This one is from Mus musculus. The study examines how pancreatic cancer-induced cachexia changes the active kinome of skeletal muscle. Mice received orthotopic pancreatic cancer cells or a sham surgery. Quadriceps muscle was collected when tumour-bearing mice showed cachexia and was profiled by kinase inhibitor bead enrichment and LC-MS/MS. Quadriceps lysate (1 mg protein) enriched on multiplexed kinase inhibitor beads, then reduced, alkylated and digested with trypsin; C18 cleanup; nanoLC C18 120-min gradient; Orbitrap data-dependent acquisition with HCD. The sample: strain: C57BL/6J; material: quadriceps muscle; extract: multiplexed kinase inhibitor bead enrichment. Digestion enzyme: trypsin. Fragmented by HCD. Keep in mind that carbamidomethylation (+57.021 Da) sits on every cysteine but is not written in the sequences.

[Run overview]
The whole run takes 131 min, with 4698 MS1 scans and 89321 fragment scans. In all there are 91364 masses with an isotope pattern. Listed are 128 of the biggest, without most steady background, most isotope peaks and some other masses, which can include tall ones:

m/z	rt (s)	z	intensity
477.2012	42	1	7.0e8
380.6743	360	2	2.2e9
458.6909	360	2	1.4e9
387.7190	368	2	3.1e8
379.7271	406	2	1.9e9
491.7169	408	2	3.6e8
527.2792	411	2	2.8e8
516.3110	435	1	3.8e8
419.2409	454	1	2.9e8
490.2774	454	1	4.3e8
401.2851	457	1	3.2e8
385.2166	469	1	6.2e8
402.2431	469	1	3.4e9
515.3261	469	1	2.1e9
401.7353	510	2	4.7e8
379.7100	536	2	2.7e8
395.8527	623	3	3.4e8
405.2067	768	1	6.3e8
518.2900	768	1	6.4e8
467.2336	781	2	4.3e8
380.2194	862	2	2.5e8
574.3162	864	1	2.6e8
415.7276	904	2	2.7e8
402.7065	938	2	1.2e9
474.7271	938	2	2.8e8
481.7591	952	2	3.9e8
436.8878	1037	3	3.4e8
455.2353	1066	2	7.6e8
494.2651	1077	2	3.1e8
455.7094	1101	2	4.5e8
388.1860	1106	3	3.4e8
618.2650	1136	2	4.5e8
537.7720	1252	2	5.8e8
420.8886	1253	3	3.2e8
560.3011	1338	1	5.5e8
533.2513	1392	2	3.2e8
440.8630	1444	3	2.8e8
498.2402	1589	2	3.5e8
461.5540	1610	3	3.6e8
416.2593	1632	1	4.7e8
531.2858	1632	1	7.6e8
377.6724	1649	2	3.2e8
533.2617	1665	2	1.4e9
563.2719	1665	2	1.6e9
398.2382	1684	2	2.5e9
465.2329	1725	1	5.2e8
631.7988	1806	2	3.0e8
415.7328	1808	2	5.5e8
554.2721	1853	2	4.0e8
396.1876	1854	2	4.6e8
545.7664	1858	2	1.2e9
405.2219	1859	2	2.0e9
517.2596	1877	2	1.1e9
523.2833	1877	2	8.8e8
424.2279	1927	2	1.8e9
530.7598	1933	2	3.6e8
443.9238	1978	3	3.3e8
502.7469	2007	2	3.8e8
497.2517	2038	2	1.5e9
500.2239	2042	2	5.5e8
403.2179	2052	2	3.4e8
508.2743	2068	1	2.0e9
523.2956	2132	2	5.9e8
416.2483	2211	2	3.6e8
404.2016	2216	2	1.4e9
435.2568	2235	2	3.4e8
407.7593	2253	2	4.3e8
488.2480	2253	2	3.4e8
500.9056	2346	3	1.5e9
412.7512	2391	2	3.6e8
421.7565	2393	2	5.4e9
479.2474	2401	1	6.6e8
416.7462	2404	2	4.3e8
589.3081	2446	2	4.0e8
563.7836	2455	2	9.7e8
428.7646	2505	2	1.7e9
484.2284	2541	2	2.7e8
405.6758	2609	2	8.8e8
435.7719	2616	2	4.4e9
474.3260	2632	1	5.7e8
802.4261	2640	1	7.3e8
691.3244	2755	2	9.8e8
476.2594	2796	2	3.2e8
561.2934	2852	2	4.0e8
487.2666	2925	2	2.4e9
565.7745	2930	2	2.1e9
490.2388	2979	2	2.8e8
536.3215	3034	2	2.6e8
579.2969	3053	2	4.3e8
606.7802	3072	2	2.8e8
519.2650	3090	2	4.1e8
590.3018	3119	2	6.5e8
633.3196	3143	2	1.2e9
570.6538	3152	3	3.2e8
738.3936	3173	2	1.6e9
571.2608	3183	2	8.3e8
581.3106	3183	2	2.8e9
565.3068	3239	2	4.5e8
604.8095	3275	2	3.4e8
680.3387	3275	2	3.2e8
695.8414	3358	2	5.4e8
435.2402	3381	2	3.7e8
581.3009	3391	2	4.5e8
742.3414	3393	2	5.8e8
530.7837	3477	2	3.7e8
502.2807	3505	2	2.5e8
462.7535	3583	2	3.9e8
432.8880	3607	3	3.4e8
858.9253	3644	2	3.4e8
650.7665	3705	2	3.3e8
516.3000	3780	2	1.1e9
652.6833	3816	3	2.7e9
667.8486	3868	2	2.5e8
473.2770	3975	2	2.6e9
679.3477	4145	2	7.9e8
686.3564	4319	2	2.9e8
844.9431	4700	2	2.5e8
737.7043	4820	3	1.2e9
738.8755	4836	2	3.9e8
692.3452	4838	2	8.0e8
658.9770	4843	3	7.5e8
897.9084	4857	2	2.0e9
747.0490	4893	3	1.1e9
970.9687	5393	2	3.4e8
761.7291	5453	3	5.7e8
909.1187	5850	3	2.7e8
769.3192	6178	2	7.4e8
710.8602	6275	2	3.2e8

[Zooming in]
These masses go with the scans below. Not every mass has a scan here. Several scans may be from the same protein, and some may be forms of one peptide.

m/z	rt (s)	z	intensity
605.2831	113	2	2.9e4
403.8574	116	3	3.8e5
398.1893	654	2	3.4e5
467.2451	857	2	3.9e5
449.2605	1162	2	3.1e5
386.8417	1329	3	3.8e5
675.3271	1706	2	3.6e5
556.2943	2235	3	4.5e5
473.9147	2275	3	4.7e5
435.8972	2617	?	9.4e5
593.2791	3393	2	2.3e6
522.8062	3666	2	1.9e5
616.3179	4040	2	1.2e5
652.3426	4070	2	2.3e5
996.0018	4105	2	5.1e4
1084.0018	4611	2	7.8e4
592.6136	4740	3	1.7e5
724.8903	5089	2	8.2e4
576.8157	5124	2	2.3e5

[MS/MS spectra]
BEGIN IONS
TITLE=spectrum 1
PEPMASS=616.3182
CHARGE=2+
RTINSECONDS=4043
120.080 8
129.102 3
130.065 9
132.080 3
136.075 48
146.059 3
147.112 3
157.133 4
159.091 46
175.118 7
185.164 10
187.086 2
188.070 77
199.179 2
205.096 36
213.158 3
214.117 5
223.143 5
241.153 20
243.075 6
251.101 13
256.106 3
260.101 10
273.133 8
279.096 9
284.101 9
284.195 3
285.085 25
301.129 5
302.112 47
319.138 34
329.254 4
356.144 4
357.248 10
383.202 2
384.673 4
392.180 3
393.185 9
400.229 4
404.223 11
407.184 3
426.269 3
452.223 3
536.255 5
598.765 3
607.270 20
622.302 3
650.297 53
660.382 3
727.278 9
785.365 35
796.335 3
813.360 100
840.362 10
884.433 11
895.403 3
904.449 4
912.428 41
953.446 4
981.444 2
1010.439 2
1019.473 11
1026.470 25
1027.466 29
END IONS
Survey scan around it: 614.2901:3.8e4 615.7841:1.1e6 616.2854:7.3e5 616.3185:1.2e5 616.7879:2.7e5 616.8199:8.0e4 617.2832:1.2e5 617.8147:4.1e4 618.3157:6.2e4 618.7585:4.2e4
Likeliest peptide: VIDDEFLPQR
Posterior probability: 0.90
From: Microtubule-associated protein (Map4, A0A0G2JFH2)
Matched peaks:
immonium F 120.08
y1 175.12
a2 185.16
b2 213.16
y3-NH3 383.20
y3 400.23
y5 660.38
y7 904.45
y8 1019.47

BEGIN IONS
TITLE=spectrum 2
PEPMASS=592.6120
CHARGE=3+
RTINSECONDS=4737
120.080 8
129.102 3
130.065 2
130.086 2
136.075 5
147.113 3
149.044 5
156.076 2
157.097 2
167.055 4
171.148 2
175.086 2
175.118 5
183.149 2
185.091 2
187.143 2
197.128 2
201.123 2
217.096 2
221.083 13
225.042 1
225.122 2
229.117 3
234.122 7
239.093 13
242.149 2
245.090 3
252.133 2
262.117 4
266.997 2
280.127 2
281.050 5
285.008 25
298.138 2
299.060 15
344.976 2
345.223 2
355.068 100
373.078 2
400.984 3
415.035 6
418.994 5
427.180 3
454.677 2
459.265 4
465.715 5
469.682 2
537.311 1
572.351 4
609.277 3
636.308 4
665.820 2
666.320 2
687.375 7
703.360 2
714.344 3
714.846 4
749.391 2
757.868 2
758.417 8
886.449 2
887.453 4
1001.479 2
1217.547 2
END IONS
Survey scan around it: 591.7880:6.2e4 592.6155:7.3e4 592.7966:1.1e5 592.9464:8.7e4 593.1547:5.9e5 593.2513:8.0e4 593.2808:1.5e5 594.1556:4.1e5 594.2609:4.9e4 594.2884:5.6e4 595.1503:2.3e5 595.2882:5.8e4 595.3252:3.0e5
Likeliest peptide: NFSPLTDDHLFQADR
Posterior probability: 0.90
From: Protein phosphatase 1 regulatory subunit 3A (Ppp1r3a, Q99MR9)
Matched peaks:
immonium F 120.08
y1 175.12
a2 234.12
b2-NH3 245.09
b2 262.12
y10++ 609.28
y5 636.31
y11++ 665.82
y11++ M+1 666.32
y12++ 714.34
y12++ M+1 714.85
y6 749.39
y13++ 757.87
y7 886.45
y8 1001.48
y10 1217.55

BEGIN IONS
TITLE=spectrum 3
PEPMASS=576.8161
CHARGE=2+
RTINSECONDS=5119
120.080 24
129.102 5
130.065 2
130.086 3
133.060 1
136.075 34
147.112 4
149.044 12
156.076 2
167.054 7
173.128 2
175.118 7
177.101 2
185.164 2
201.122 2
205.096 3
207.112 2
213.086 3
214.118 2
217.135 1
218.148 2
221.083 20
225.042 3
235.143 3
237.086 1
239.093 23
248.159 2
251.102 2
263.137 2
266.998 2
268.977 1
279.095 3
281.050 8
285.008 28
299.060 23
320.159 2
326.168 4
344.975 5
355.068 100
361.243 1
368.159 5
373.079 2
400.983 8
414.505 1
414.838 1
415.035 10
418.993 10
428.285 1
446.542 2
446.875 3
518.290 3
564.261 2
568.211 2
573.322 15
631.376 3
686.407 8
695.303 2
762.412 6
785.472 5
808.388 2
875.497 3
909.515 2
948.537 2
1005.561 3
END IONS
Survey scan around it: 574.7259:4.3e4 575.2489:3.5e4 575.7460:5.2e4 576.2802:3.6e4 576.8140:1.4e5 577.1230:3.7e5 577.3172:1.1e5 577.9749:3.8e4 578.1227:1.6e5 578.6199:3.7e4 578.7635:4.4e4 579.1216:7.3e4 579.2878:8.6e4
Likeliest peptide: FGYVLPDITK
Posterior probability: 0.99
From: Large ribosomal subunit protein uL15m (Mrpl15, Q9CPR5)
Matched peaks:
immonium F 120.08
y1-H2O 129.10
y1-NH3 130.09
immonium Y 136.08
y1 147.11
a2 177.10
b2 205.10
y2 248.16
internal GYV 320.16
internal LPD 326.17
y3 361.24
b3 368.16
y5 573.32
y6 686.41
y7 785.47
y8 948.54
y9 1005.56

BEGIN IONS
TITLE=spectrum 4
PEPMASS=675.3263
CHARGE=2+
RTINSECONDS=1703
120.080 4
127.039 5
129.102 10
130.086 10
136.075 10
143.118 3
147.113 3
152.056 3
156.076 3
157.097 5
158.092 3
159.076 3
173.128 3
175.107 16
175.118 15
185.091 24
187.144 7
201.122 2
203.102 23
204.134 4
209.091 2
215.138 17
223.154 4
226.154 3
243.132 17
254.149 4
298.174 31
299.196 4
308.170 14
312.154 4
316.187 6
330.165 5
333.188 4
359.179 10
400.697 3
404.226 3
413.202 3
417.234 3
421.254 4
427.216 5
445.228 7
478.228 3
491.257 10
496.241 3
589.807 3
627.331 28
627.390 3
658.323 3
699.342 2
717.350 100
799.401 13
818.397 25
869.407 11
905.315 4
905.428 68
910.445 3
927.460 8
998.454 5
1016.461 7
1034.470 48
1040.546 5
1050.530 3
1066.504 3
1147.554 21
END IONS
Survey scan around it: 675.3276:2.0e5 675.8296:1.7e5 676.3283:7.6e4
Likeliest peptide: TTLESTPESASAR
Posterior probability: 0.99
From: Protein phosphatase 1 regulatory subunit 3A (Ppp1r3a, Q99MR9)
Matched peaks:
y1-NH3 158.09
internal SA 159.08
a2 175.11
y1 175.12
b2-H2O 185.09
internal TL-CO 187.14
b2 203.10
internal TL 215.14
internal LE 243.13
b3-H2O 298.17
internal LES-H2O 312.15
b3 316.19
internal LES 330.17
y3 333.19
y7++ 359.18
y8-H2O++ 400.70
y4 404.23
a4 417.23
b4-H2O 427.22
b4 445.23
y5 491.26
y7-H2O 699.34
y7 717.35
y8 818.40
y9 905.43
y10-H2O 1016.46
y10 1034.47
y11 1147.55

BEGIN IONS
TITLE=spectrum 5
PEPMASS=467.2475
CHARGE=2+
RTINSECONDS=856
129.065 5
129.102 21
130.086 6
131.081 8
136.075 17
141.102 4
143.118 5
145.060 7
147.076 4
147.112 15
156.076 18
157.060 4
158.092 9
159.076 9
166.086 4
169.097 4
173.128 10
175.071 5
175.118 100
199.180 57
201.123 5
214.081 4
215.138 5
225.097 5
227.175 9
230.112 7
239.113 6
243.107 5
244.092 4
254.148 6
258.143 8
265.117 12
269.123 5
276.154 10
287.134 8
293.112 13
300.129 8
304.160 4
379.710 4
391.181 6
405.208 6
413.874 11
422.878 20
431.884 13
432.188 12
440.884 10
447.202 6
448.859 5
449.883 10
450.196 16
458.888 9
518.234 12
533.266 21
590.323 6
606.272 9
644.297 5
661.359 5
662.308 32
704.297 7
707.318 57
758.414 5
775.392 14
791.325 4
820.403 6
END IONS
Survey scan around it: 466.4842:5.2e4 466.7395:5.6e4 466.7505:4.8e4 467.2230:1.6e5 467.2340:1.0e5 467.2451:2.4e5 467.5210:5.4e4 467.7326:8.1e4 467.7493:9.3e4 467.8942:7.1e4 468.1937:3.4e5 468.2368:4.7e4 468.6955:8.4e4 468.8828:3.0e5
Likeliest peptide: LITSQDEK
Posterior probability: 0.99
From: Protein phosphatase 1 regulatory subunit 3A (Ppp1r3a, Q99MR9)
Matched peaks:
y1-H2O 129.10
y1-NH3 130.09
y1 147.11
a2 199.18
b2 227.18
y2-H2O 258.14
y2 276.15
y3 391.18
y5 606.27
y6 707.32
y7 820.40
Another precursor seems to contribute: ASLEQTER (2+, m/z 467.23): b2 159.08, y1 175.12, y2 304.16, y3 405.21, y4 533.27, y5 662.31, y6 775.39

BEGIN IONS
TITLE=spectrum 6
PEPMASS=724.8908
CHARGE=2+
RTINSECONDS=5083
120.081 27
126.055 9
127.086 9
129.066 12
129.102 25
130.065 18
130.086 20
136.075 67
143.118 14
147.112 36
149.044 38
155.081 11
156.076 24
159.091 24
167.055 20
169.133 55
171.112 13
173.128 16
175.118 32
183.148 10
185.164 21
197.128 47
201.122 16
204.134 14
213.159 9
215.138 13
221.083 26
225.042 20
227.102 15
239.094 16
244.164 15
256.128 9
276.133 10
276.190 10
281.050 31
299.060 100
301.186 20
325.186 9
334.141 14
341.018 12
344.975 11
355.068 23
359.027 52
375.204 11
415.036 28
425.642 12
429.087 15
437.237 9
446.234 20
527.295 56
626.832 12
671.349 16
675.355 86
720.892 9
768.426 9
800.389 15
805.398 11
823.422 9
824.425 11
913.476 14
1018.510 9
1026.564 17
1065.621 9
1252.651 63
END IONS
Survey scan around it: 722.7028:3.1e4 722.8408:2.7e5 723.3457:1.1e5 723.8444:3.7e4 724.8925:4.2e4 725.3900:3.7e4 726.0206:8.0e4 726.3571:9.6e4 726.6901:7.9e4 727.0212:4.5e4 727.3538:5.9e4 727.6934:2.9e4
Likeliest peptide: VPPELLEGSPPWK
Posterior probability: 0.99
From: Microtubule-associated protein (Map4, A0A0G2JFH2)
Matched peaks:
y1-H2O 129.10
y1-NH3 130.09
y1 147.11
immonium W 159.09
a2 169.13
b2 197.13
internal PPEL 437.24
y4 527.30
y11++ 626.83
y6 671.35
y12++ 675.36
y7 800.39
y8 913.48
y9 1026.56
y11 1252.65

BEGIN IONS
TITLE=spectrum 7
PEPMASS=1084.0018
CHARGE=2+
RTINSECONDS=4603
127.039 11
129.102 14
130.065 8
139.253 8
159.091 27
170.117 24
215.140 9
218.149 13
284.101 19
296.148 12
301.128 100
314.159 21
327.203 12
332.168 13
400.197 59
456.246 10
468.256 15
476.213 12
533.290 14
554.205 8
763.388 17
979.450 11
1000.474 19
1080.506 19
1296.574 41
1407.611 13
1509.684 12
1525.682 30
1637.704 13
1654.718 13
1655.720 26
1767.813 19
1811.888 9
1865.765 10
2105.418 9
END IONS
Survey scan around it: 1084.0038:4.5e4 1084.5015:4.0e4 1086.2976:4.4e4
Likeliest peptide: WNVLETQSETSETESDIAK
Posterior probability: 0.99
From: Protein phosphatase 1 regulatory subunit 3A (Ppp1r3a, Q99MR9)
Matched peaks:
y1-H2O 129.10
immonium W 159.09
y2 218.15
b2-NH3 284.10
b2 301.13
internal NVL 327.20
b3 400.20
internal NVLE 456.25
y5 533.29
y7 763.39
y9 979.45
y10 1080.51
y12 1296.57
y13-NH3 1407.61
y14 1525.68
y15-NH3 1637.70
y15 1654.72
y15 M+1 1655.72
y16 1767.81

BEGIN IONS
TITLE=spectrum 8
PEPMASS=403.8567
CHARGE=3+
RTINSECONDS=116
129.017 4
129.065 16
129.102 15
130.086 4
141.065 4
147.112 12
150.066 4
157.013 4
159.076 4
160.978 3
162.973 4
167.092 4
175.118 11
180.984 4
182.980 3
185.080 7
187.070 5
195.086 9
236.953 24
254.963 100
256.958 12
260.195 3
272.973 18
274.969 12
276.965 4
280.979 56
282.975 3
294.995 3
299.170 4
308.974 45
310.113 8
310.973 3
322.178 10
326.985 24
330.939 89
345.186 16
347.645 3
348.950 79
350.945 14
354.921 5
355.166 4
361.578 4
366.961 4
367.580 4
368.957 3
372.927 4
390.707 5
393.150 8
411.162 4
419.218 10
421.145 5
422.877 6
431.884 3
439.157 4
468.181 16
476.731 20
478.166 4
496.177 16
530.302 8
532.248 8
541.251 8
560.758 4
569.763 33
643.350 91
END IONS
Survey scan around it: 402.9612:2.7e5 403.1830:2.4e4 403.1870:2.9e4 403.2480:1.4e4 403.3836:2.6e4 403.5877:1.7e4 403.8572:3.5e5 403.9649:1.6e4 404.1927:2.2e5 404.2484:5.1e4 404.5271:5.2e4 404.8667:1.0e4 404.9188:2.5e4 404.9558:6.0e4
Likeliest peptide: QEDCVVM(+15.99)KGK
Posterior probability: 0.90
From: Macrophage mannose receptor 1 (Mrc1, Q61830)
Matched peaks:
y1-H2O 129.10
y1-NH3 130.09
y1 147.11
y7++ 419.22
y8++ 476.73
y9-H2O++ 532.25
y9++ 541.25

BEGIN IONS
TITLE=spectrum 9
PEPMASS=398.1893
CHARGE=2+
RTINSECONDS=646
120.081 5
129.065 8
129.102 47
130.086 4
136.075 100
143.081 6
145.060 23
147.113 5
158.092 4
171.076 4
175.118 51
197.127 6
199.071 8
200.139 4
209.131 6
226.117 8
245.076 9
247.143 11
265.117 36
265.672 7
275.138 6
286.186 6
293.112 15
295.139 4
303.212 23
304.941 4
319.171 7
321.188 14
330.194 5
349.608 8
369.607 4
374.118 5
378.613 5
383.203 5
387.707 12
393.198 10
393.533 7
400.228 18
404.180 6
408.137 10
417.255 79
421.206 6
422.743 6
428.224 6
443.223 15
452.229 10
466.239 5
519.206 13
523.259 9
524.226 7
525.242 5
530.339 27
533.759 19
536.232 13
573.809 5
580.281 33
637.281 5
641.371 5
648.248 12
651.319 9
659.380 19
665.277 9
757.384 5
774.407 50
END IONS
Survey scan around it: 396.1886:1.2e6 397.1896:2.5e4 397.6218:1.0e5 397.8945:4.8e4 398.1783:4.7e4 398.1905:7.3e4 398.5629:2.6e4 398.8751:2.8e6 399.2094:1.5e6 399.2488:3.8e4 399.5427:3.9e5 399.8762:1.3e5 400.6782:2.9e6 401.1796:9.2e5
Likeliest peptide: SGAGGFGSR
Posterior probability: 0.99
Matched peaks:
immonium F 120.08
b2 145.06
y1-NH3 158.09
y1 175.12
y3 319.17
y4 466.24
y5 523.26
y6 580.28
y7 651.32
Another precursor seems to contribute: KYEDEINKR (3+, m/z 398.87): y2 303.21, y3 417.26, b3 421.21, y4 530.34, b4 536.23, y5 659.38, b5 665.28, y6 774.41

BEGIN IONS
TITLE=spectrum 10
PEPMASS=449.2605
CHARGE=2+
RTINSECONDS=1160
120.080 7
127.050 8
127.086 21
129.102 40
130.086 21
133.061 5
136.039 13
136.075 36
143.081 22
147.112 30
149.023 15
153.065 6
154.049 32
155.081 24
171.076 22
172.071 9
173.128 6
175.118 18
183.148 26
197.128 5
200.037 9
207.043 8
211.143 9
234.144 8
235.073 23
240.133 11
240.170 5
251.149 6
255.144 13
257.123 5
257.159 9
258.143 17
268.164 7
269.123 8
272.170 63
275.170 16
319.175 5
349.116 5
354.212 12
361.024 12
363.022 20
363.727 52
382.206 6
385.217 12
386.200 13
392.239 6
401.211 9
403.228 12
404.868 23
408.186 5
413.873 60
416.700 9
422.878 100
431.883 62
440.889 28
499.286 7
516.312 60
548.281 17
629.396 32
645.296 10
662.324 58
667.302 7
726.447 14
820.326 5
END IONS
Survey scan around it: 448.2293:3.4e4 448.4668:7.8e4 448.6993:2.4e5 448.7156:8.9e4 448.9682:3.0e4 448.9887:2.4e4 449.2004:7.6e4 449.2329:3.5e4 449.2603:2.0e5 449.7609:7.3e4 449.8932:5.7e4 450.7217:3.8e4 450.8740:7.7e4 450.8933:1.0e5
Likeliest peptide: GGGPILQQK
Posterior probability: 0.99
From: Protein phosphatase 1 regulatory subunit 3A (Ppp1r3a, Q99MR9)
Matched peaks:
y1-H2O 129.10
y1-NH3 130.09
y1 147.11
b3 172.07
y2-H2O 257.16
y2-NH3 258.14
internal GPI 268.16
b4 269.12
y2 275.17
a5 354.21
y6++ 363.73
b5 382.21
y3-H2O 385.22
y3-NH3 386.20
y7++ 392.24
y3 403.23
y4-NH3 499.29
y4 516.31
y5 629.40
y6 726.45

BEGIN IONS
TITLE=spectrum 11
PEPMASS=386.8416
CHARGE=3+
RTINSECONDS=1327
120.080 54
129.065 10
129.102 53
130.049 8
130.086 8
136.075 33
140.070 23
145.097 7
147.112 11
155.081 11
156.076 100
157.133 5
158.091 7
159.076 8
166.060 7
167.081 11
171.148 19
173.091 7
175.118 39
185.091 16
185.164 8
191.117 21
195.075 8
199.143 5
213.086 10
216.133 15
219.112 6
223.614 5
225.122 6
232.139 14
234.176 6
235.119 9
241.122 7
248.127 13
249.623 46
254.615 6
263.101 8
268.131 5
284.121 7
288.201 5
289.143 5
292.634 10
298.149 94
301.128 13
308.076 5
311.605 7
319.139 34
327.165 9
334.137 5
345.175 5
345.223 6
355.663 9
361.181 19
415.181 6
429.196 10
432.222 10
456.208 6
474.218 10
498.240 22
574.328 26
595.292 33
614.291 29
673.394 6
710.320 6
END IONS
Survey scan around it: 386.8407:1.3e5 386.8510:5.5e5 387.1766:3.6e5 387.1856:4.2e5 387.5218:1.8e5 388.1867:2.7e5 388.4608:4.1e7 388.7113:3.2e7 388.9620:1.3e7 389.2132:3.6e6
Likeliest peptide: ETAFDPHEGR
Posterior probability: 0.99
From: Protein phosphatase 1 regulatory subunit 3A (Ppp1r3a, Q99MR9)
Matched peaks:
immonium F 120.08
y1-NH3 158.09
y1 175.12
b2-H2O 213.09
y2 232.14
y4++ 249.62
b3-H2O 284.12
y5-H2O++ 289.14
y5++ 298.15
internal AFD 334.14
y6++ 355.66
y3 361.18
y7++ 429.20
y4 498.24
y5 595.29
y6 710.32

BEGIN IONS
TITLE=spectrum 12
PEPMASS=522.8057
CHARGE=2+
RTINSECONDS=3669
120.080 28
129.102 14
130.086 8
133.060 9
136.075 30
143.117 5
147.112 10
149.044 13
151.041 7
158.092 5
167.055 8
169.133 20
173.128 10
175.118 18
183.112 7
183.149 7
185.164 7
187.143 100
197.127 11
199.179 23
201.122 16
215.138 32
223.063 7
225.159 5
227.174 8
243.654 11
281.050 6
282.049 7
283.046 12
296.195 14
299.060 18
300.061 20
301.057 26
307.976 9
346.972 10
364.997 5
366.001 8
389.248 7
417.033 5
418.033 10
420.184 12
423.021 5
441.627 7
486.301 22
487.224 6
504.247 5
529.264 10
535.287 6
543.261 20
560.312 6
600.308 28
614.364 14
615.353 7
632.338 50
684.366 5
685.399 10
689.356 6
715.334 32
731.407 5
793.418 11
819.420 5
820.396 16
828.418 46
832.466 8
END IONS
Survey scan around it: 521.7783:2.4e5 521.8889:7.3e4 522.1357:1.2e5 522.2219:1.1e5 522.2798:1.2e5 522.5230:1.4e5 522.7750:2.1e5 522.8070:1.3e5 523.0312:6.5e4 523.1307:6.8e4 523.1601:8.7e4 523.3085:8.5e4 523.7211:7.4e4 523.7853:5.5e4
Likeliest peptide: ISLVPPYQK
Posterior probability: 0.90
From: Protein phosphatase 1 regulatory subunit 3A (Ppp1r3a, Q99MR9)
Matched peaks:
y1-H2O 129.10
y1-NH3 130.09
immonium Y 136.08
y1 147.11
a2 173.13
b2-H2O 183.11
b2 201.12
b3-H2O 296.20
y4 535.29
y5 632.34
y6 731.41

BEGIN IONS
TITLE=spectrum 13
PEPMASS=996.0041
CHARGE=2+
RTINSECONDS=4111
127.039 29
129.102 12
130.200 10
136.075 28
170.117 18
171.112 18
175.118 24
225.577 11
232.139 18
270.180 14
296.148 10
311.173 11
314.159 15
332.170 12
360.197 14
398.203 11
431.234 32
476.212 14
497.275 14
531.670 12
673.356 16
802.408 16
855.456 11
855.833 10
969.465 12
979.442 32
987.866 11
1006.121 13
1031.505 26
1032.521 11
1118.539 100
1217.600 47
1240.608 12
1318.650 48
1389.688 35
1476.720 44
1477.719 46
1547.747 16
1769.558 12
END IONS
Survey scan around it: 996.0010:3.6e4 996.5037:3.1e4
Likeliest peptide: GLVSSASATVSTQELEAQGR
Posterior probability: 0.99
From: Protein phosphatase 1 regulatory subunit 3A (Ppp1r3a, Q99MR9)
Matched peaks:
b2 171.11
y1 175.12
y2 232.14
b3 270.18
y3 360.20
y4 431.23
y7 802.41
b10-H2O 855.46
y9 1031.51
y10 1118.54
y11 1217.60
b14 1318.65
y13 1389.69
y14 1476.72
y14 M+1 1477.72
y15 1547.75

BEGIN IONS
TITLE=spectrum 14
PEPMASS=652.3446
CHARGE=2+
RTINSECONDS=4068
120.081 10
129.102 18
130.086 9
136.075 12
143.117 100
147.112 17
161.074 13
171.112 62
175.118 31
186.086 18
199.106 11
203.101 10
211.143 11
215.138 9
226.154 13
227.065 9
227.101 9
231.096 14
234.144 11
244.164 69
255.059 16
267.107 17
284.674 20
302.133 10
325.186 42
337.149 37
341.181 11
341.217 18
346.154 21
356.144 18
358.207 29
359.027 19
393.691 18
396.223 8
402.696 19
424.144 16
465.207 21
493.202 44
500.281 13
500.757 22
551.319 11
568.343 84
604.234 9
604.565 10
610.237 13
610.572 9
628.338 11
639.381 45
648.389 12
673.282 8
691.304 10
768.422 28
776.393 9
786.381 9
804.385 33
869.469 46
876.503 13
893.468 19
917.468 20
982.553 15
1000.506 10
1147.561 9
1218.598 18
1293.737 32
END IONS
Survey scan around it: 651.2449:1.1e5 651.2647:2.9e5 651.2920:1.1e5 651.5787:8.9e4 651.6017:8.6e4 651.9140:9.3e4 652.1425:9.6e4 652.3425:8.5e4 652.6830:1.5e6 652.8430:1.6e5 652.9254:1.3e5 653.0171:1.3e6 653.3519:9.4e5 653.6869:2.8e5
Likeliest peptide: ANNQDLTSLLSK
Posterior probability: 0.90
From: Protein phosphatase 1 regulatory subunit 3A (Ppp1r3a, Q99MR9)
Matched peaks:
y1-H2O 129.10
y1-NH3 130.09
y1 147.11
b2 186.09
y2 234.14
y6 648.39
y8 876.50
Another precursor seems to contribute: VAPEEHPTLLTEAPLNPK (3+, m/z 652.69): b2 171.11, y2 244.16, y3 358.21, y5 568.34, y6 639.38, y7 768.42, y8 869.47, y9 982.55, y12 1293.74

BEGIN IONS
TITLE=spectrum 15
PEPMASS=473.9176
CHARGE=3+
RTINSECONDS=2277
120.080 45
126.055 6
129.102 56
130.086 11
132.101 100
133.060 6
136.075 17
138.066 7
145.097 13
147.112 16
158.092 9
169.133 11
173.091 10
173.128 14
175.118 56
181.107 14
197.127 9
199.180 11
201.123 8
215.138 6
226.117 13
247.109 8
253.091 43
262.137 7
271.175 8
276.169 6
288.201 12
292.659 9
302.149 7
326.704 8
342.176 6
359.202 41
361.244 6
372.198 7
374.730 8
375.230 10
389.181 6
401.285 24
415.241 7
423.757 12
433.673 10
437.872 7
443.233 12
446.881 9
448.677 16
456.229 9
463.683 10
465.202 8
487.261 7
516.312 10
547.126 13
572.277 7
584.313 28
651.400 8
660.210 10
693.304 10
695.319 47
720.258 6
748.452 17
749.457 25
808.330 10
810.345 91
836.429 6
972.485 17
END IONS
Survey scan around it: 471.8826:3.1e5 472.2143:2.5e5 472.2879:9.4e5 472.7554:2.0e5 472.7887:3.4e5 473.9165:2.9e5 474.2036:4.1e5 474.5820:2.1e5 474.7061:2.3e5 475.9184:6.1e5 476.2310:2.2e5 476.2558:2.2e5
Likeliest peptide: ATFKPGFSPQPSR
Posterior probability: 0.99
From: Protein phosphatase 1 regulatory subunit 3A (Ppp1r3a, Q99MR9)
Matched peaks:
immonium F 120.08
a2 145.10
y1-NH3 158.09
b2 173.09
y1 175.12
y5++ 292.66
b3-H2O 302.15
y3-NH3 342.18
y3 359.20
internal PGFS 389.18
y4 487.26
y5 584.31
b8 836.43
y9 972.49
Another precursor seems to contribute: RTNAENEFVTIK (3+, m/z 474.58): y1 147.11, y3 361.24, b3 372.20, b4 443.23, b5 572.28

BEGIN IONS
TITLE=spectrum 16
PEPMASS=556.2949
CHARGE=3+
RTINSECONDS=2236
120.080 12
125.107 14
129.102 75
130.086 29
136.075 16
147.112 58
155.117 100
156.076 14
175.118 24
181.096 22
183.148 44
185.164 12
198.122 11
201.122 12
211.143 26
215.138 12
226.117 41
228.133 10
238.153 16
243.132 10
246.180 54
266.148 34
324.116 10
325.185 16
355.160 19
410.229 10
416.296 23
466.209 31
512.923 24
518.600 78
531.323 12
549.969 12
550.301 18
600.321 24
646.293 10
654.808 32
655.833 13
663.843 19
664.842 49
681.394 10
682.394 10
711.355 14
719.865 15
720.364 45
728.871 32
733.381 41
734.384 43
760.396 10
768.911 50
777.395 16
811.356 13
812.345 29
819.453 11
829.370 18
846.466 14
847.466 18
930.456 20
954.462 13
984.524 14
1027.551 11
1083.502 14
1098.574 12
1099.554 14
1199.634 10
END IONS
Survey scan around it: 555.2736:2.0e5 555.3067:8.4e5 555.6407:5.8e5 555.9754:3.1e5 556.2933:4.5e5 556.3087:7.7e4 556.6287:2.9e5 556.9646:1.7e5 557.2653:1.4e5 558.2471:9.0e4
Likeliest peptide: LPQETAGNDRPIEVK
Posterior probability: 0.99
From: Protein phosphatase 1 regulatory subunit 3A (Ppp1r3a, Q99MR9)
Matched peaks:
y1-H2O 129.10
y1-NH3 130.09
y1 147.11
a2 183.15
b2 211.14
y2 246.18
internal PQE 355.16
y14+++ 518.60
y11++ 600.32
y12-H2O++ 655.83
y12++ 664.84
b13++ 711.36
y13-H2O++ 719.87
y13-NH3++ 720.36
y13++ 728.87
y14++ 777.40
y9 1027.55
y11 1199.63
Another precursor seems to contribute: KPLNIDHLSDDKLR (3+, m/z 555.31): y1 175.12, y3 416.30, y4 531.32, b6 681.39, y6 733.38, y7 846.47

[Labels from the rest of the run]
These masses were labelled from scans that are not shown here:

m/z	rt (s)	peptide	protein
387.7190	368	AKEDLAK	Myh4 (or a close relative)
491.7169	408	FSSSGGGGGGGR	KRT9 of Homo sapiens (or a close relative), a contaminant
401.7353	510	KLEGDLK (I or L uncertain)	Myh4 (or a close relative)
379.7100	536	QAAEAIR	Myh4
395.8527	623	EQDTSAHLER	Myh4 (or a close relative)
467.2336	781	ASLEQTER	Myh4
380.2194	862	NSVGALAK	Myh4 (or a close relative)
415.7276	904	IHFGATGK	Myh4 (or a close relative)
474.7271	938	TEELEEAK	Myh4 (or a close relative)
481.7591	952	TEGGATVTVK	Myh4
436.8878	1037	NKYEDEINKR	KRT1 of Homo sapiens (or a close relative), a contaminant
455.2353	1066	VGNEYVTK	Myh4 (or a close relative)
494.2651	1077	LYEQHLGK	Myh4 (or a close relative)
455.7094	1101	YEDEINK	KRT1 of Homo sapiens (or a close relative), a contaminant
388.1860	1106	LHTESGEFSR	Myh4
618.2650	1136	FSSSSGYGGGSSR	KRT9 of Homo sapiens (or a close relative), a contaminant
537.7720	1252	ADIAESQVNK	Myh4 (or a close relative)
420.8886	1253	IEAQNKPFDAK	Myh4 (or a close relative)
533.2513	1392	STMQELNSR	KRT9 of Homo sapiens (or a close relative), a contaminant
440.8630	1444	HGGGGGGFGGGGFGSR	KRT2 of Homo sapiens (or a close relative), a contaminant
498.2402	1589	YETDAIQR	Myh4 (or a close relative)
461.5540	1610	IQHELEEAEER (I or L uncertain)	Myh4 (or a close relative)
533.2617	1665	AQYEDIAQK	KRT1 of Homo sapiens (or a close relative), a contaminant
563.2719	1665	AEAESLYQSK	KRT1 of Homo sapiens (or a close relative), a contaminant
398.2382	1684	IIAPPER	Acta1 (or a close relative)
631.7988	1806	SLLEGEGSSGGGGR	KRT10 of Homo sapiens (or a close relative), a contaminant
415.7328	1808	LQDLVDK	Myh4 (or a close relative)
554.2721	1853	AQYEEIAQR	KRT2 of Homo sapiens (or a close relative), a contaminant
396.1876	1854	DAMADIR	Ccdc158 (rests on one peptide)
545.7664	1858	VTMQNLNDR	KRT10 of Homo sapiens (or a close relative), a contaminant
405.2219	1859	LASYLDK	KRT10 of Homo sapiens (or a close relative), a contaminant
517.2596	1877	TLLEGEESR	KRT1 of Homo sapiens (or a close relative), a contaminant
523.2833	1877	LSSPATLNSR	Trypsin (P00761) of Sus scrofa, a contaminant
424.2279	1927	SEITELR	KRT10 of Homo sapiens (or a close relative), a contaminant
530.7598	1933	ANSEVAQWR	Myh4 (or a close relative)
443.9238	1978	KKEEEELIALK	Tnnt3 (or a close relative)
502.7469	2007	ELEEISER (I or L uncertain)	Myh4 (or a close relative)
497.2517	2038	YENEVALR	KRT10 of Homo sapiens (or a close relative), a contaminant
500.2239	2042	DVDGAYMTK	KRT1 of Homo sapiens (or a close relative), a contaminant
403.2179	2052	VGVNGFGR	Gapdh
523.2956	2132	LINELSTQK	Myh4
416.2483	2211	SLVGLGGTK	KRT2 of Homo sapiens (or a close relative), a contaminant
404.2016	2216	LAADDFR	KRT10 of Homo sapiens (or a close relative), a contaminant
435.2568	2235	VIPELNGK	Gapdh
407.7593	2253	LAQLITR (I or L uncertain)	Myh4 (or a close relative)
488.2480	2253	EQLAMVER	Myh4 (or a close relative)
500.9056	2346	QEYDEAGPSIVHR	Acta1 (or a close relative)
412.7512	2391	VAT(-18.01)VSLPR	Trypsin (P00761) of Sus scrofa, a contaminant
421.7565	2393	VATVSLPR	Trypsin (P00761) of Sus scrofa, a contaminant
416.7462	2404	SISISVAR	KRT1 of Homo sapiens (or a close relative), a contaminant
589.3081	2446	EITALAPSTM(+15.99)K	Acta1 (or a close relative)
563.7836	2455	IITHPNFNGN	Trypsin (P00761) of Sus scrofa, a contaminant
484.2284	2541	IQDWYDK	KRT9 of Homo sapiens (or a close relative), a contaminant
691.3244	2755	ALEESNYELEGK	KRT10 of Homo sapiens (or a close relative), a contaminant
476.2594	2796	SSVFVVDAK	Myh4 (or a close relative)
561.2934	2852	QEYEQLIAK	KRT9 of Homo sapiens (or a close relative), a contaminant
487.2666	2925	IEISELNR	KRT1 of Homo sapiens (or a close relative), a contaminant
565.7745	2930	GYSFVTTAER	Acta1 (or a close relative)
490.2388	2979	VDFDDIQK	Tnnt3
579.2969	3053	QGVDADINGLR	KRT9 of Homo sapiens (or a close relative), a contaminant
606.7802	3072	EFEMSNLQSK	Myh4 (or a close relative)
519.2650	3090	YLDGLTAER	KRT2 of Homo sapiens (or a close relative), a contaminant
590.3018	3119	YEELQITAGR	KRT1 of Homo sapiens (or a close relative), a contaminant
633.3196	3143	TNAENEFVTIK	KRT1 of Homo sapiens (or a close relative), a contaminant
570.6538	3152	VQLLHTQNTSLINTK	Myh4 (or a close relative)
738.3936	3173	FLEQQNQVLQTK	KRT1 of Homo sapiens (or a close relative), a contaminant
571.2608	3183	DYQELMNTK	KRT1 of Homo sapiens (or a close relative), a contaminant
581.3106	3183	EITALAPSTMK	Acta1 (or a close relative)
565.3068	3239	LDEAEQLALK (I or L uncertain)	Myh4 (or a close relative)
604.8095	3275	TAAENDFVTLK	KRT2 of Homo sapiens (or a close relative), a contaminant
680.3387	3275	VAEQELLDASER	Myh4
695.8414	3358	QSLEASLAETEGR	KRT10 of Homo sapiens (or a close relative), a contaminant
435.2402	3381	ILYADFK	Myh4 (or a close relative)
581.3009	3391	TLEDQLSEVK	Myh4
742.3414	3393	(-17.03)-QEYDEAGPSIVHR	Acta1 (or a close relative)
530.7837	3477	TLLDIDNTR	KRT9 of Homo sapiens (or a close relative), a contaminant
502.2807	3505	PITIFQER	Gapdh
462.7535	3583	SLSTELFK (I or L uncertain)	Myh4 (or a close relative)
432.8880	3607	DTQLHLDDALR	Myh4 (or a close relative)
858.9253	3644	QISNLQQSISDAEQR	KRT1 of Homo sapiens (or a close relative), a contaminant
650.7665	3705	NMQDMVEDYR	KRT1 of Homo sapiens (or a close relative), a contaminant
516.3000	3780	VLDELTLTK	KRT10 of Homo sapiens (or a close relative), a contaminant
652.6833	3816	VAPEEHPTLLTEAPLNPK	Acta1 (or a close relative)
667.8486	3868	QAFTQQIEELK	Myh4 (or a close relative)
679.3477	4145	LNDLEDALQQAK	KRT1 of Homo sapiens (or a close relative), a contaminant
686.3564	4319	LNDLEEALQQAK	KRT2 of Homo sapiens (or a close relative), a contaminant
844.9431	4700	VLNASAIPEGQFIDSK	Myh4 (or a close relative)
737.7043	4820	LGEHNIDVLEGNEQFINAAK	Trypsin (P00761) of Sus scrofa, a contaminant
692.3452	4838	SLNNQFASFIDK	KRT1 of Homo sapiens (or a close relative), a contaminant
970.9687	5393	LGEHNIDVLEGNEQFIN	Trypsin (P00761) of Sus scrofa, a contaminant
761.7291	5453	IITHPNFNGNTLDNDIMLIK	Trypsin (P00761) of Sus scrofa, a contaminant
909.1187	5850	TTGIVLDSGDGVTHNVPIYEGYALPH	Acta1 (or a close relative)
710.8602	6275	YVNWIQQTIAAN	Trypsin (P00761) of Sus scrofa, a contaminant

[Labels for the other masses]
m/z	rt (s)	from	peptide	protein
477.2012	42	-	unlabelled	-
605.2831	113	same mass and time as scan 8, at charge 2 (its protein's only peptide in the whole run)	QEDCVVM(+15.99)KGK	Mrc1 (rests on one peptide)
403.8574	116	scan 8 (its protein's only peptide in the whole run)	QEDCVVM(+15.99)KGK	Mrc1 (rests on one peptide)
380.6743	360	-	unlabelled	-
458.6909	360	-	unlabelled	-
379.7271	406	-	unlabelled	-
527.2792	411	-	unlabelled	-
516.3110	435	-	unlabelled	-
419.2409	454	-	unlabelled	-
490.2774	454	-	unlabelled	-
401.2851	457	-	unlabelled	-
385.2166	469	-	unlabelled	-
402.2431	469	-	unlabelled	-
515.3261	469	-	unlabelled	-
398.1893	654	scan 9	SGAGGFGSR	-
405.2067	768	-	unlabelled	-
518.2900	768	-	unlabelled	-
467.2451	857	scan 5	LITSQDEK	Ppp1r3a
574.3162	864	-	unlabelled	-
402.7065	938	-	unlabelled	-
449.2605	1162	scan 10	GGGPILQQK	Ppp1r3a
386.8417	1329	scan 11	ETAFDPHEGR	Ppp1r3a
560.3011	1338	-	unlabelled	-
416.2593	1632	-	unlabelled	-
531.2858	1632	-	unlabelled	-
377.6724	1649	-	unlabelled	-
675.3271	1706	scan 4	TTLESTPESASAR	Ppp1r3a
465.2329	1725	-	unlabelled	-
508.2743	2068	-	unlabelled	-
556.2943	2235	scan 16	LPQETAGNDRPIEVK	Ppp1r3a
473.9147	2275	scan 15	ATFKPGFSPQPSR	Ppp1r3a
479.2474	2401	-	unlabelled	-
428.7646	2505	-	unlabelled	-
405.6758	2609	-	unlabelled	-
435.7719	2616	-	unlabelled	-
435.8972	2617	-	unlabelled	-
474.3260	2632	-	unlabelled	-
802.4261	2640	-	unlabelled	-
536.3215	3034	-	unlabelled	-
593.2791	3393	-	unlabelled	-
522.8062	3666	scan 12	ISLVPPYQK	Ppp1r3a
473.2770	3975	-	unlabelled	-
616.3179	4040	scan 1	VIDDEFLPQR	Map4
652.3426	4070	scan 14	ANNQDLTSLLSK	Ppp1r3a
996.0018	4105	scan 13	GLVSSASATVSTQELEAQGR	Ppp1r3a
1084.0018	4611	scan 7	WNVLETQSETSETESDIAK	Ppp1r3a
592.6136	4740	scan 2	NFSPLTDDHLFQADR	Ppp1r3a
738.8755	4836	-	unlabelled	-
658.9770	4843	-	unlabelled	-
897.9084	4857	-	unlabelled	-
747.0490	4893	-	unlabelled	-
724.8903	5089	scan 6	VPPELLEGSPPWK	Map4
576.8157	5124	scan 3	FGYVLPDITK	Mrpl15
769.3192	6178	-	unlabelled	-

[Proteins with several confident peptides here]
- Scans 1 and 6: 2 peptides of Microtubule-associated protein (Map4, A0A0G2JFH2). These scans cover residues 64-76 and 108-117 of its 1441 residues.
- Scans 2, 4, 5, 7, 10, 11, 12, 13, 14, 15 and 16: 11 peptides of Protein phosphatase 1 regulatory subunit 3A (Ppp1r3a, Q99MR9). These scans cover residues 33-45, 193-201, 329-336, 542-553, 597-611, 632-650, 712-724, 732-756, 959-967 and 1012-1031 of its 1089 residues.